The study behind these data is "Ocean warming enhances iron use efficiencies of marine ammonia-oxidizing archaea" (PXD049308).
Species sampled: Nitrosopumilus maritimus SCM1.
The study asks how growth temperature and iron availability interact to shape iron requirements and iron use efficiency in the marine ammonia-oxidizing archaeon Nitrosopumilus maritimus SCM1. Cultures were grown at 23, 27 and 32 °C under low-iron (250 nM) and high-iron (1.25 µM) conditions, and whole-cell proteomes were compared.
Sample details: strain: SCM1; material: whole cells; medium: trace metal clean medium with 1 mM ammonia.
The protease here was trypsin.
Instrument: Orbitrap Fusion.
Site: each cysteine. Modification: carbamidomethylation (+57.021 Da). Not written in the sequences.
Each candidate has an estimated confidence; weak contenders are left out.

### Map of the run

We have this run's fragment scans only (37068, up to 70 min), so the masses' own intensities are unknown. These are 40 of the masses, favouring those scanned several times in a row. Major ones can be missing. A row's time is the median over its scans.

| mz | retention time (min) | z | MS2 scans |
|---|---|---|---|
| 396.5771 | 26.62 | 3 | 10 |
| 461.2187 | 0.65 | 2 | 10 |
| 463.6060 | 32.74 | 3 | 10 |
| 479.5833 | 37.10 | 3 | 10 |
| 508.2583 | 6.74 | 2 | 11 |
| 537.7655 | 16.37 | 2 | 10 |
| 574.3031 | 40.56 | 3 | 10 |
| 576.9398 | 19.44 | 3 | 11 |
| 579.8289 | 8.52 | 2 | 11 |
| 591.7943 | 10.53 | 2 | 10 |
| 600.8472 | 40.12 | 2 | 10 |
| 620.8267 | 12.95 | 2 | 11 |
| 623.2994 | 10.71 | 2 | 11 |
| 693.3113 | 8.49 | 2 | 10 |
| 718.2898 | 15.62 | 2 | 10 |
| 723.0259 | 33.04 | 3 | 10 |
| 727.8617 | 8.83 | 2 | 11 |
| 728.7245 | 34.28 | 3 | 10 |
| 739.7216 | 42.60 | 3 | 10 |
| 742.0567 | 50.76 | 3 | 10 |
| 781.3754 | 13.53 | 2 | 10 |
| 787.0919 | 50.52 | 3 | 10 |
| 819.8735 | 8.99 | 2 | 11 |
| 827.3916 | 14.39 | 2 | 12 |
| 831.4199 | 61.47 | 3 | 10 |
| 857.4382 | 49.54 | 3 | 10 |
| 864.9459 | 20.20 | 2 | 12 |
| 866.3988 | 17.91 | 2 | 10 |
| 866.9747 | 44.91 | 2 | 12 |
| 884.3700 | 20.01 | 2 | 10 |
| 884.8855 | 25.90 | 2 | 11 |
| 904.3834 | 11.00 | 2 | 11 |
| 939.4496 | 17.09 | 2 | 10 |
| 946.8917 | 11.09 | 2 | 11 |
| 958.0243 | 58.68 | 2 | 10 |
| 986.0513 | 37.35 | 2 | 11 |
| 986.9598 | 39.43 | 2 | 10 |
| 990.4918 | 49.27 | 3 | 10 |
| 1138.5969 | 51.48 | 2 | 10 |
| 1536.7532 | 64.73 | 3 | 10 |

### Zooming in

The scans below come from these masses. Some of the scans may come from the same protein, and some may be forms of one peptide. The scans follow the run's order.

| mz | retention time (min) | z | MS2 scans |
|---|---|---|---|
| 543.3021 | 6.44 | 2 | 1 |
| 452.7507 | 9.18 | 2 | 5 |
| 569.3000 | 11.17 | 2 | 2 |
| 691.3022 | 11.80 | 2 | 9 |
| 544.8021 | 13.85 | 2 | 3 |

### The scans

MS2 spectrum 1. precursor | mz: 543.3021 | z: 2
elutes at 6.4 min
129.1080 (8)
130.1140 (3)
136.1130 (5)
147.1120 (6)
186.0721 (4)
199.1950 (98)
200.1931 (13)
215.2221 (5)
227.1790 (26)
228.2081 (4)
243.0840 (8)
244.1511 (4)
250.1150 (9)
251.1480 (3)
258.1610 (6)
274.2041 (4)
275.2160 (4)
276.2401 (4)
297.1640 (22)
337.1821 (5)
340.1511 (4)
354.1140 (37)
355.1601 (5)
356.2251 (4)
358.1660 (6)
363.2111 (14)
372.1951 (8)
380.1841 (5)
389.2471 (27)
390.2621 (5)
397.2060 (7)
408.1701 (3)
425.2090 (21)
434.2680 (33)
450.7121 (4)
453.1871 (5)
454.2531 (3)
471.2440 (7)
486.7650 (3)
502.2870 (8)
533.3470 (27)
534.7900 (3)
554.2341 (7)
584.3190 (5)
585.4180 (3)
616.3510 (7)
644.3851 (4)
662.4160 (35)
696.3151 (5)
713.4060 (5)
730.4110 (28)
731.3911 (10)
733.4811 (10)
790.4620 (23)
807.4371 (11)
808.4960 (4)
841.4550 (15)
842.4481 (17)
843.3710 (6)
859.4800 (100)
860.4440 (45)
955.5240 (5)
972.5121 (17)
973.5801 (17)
What each peak is:
147.1120	y(1)+ +K
502.2870	y(4)+ +INQ
616.3510	y(5)+ +N
730.4110	y(6)+ +N
972.5121	y(8)+ +IE
486.7650	y(8)++
227.1790	b(2)+ +II
356.2251	b(3)+ +E
584.3190	b(5)+ +NN
372.1951	y(3)-NH3+
841.4550	y(7)-H2O+
955.5240	y(8)-NH3+
534.7900	precursor-NH3++
Candidate sequences:
- IIENNINQK (very likely, 90%)

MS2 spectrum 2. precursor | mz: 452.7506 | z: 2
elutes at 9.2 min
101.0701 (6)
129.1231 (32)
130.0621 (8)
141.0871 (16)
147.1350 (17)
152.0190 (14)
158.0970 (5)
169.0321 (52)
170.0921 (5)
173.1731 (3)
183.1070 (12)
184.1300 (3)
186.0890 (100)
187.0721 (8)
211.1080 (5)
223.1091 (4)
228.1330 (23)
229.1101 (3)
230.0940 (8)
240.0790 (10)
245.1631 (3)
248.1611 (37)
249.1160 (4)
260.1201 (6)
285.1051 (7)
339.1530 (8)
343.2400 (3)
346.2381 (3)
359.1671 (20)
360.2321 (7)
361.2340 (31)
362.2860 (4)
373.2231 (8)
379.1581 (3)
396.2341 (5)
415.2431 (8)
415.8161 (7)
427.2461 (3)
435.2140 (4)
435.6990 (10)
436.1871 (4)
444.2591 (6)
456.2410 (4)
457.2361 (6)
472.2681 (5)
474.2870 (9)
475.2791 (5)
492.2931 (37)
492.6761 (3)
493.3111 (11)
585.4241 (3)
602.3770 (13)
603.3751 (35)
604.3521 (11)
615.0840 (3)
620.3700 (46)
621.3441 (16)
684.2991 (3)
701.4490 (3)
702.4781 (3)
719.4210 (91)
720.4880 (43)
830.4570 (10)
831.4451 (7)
What each peak is:
248.1611	y(2)+ +TK
361.2340	y(3)+ +L
492.2931	y(4)+ +M
620.3700	y(5)+ +Q
719.4210	y(6)+ +V
186.0890	b(2)+ +GQ
343.2400	y(3)-H2O+
474.2870	y(4)-H2O+
475.2791	y(4)-NH3+
830.4570	y(7)-NH3+
415.2431	y(7)-H2O++
158.0970	a(2)+
472.2681	int VQML
101.0701	Q immonium
Candidate sequences:
- GQVQMLTK (near certain, 99%)

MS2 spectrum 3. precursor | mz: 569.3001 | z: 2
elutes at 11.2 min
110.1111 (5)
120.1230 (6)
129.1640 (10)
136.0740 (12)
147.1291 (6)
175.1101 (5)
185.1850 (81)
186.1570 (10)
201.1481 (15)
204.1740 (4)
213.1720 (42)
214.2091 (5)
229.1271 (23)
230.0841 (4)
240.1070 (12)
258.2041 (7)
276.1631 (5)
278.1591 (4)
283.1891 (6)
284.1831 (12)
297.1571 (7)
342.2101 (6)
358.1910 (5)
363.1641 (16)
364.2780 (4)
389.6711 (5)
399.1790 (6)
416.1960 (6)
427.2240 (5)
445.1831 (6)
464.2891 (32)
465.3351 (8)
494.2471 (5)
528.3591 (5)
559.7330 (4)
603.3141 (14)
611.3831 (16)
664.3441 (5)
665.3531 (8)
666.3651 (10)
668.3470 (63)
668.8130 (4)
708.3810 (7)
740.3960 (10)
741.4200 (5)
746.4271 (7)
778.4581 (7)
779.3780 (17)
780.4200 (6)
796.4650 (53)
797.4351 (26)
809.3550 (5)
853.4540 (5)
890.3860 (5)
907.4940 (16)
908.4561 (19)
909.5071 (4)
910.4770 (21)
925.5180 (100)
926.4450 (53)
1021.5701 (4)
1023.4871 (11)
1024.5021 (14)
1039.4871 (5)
What each peak is:
276.1631	y(2)+ +TR
668.3470	y(6)+
1024.5021	y(9)+ +VEQ
342.2101	b(3)+ +LVE
297.1571	y(5)-H2O++
779.3780	y(7)-NH3+
Candidate sequences:
- LVEQGFTSTR (very likely, 90%)

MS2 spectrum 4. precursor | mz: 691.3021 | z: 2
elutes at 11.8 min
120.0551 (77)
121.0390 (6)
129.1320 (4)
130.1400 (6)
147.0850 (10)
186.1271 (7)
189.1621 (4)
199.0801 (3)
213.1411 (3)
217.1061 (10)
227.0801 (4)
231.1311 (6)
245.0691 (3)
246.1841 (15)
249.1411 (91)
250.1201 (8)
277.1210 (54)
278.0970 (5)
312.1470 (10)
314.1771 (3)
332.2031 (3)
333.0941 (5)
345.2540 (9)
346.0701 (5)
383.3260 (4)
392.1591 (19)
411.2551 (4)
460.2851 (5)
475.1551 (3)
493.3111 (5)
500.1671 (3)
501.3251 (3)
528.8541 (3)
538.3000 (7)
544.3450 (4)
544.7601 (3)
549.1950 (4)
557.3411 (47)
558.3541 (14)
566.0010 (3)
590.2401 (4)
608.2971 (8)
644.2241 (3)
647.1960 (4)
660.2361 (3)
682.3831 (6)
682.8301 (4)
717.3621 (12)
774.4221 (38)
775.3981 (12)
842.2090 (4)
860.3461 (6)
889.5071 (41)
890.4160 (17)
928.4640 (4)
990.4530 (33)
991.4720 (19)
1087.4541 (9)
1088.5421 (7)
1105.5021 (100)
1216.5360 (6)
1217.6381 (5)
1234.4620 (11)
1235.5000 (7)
What each peak is:
246.1841	y(2)+ +VK
345.2540	y(3)+ +V
460.2851	y(4)+ +D
557.3411	y(5)+ +P
717.3621	y(6)+ +C
990.4530	y(9)+ +TDG
1105.5021	y(10)+ +D
277.1210	b(2)+ +FE
392.1591	b(3)+ +D
1235.5000	b(11)+
1087.4541	y(10)-H2O+
1216.5360	y(11)-H2O+
314.1771	int DVV
333.0941	int DGC
558.3541	y(5)+ M+1
991.4720	y(9)+ M+1
Candidate sequences:
- FEDTDGCPDVVK (near certain, 99%)

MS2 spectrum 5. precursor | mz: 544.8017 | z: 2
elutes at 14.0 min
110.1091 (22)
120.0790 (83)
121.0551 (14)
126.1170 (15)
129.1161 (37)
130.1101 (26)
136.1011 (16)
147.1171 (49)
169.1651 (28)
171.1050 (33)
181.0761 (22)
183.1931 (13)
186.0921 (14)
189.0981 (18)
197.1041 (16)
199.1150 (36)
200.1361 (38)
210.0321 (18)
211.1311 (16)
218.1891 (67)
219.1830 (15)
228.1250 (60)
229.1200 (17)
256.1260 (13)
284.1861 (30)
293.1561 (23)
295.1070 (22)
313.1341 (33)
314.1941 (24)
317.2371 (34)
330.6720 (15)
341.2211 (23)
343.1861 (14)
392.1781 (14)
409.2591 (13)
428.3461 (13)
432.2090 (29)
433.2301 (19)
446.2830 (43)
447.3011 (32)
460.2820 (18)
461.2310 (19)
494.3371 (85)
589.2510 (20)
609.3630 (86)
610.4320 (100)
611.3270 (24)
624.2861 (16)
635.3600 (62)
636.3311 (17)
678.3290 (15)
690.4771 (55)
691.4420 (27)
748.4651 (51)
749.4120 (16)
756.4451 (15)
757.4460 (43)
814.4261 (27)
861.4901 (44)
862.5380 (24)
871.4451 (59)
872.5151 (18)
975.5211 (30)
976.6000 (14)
What each peak is:
147.1171	y(1)+ +K
861.4901	y(8)+
975.5211	y(9)+ +N
341.2211	b(3)+ +INL
871.4451	b(8)+
200.1361	a(2)+
Candidate sequences:
- INLINSESAK (very likely, 90%)

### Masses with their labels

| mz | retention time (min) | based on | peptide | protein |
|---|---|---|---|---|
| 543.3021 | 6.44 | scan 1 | IIENNINQK | NAD-dependent epimerase/dehydratase (A9A160) |
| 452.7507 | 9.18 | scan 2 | GQVQMLTK | DNA-directed RNA polymerase subunit beta (A9A459) |
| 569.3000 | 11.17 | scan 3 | LVEQGFTSTR | Vitamin B12-dependent ribonucleotide reductase (A9A645) |
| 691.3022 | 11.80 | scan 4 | FEDTDGCPDVVK | Thrombospondin type 3 repeat (A9A4W9) |
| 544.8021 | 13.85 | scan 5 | INLINSESAK | PfkB domain protein (A9A2A7) |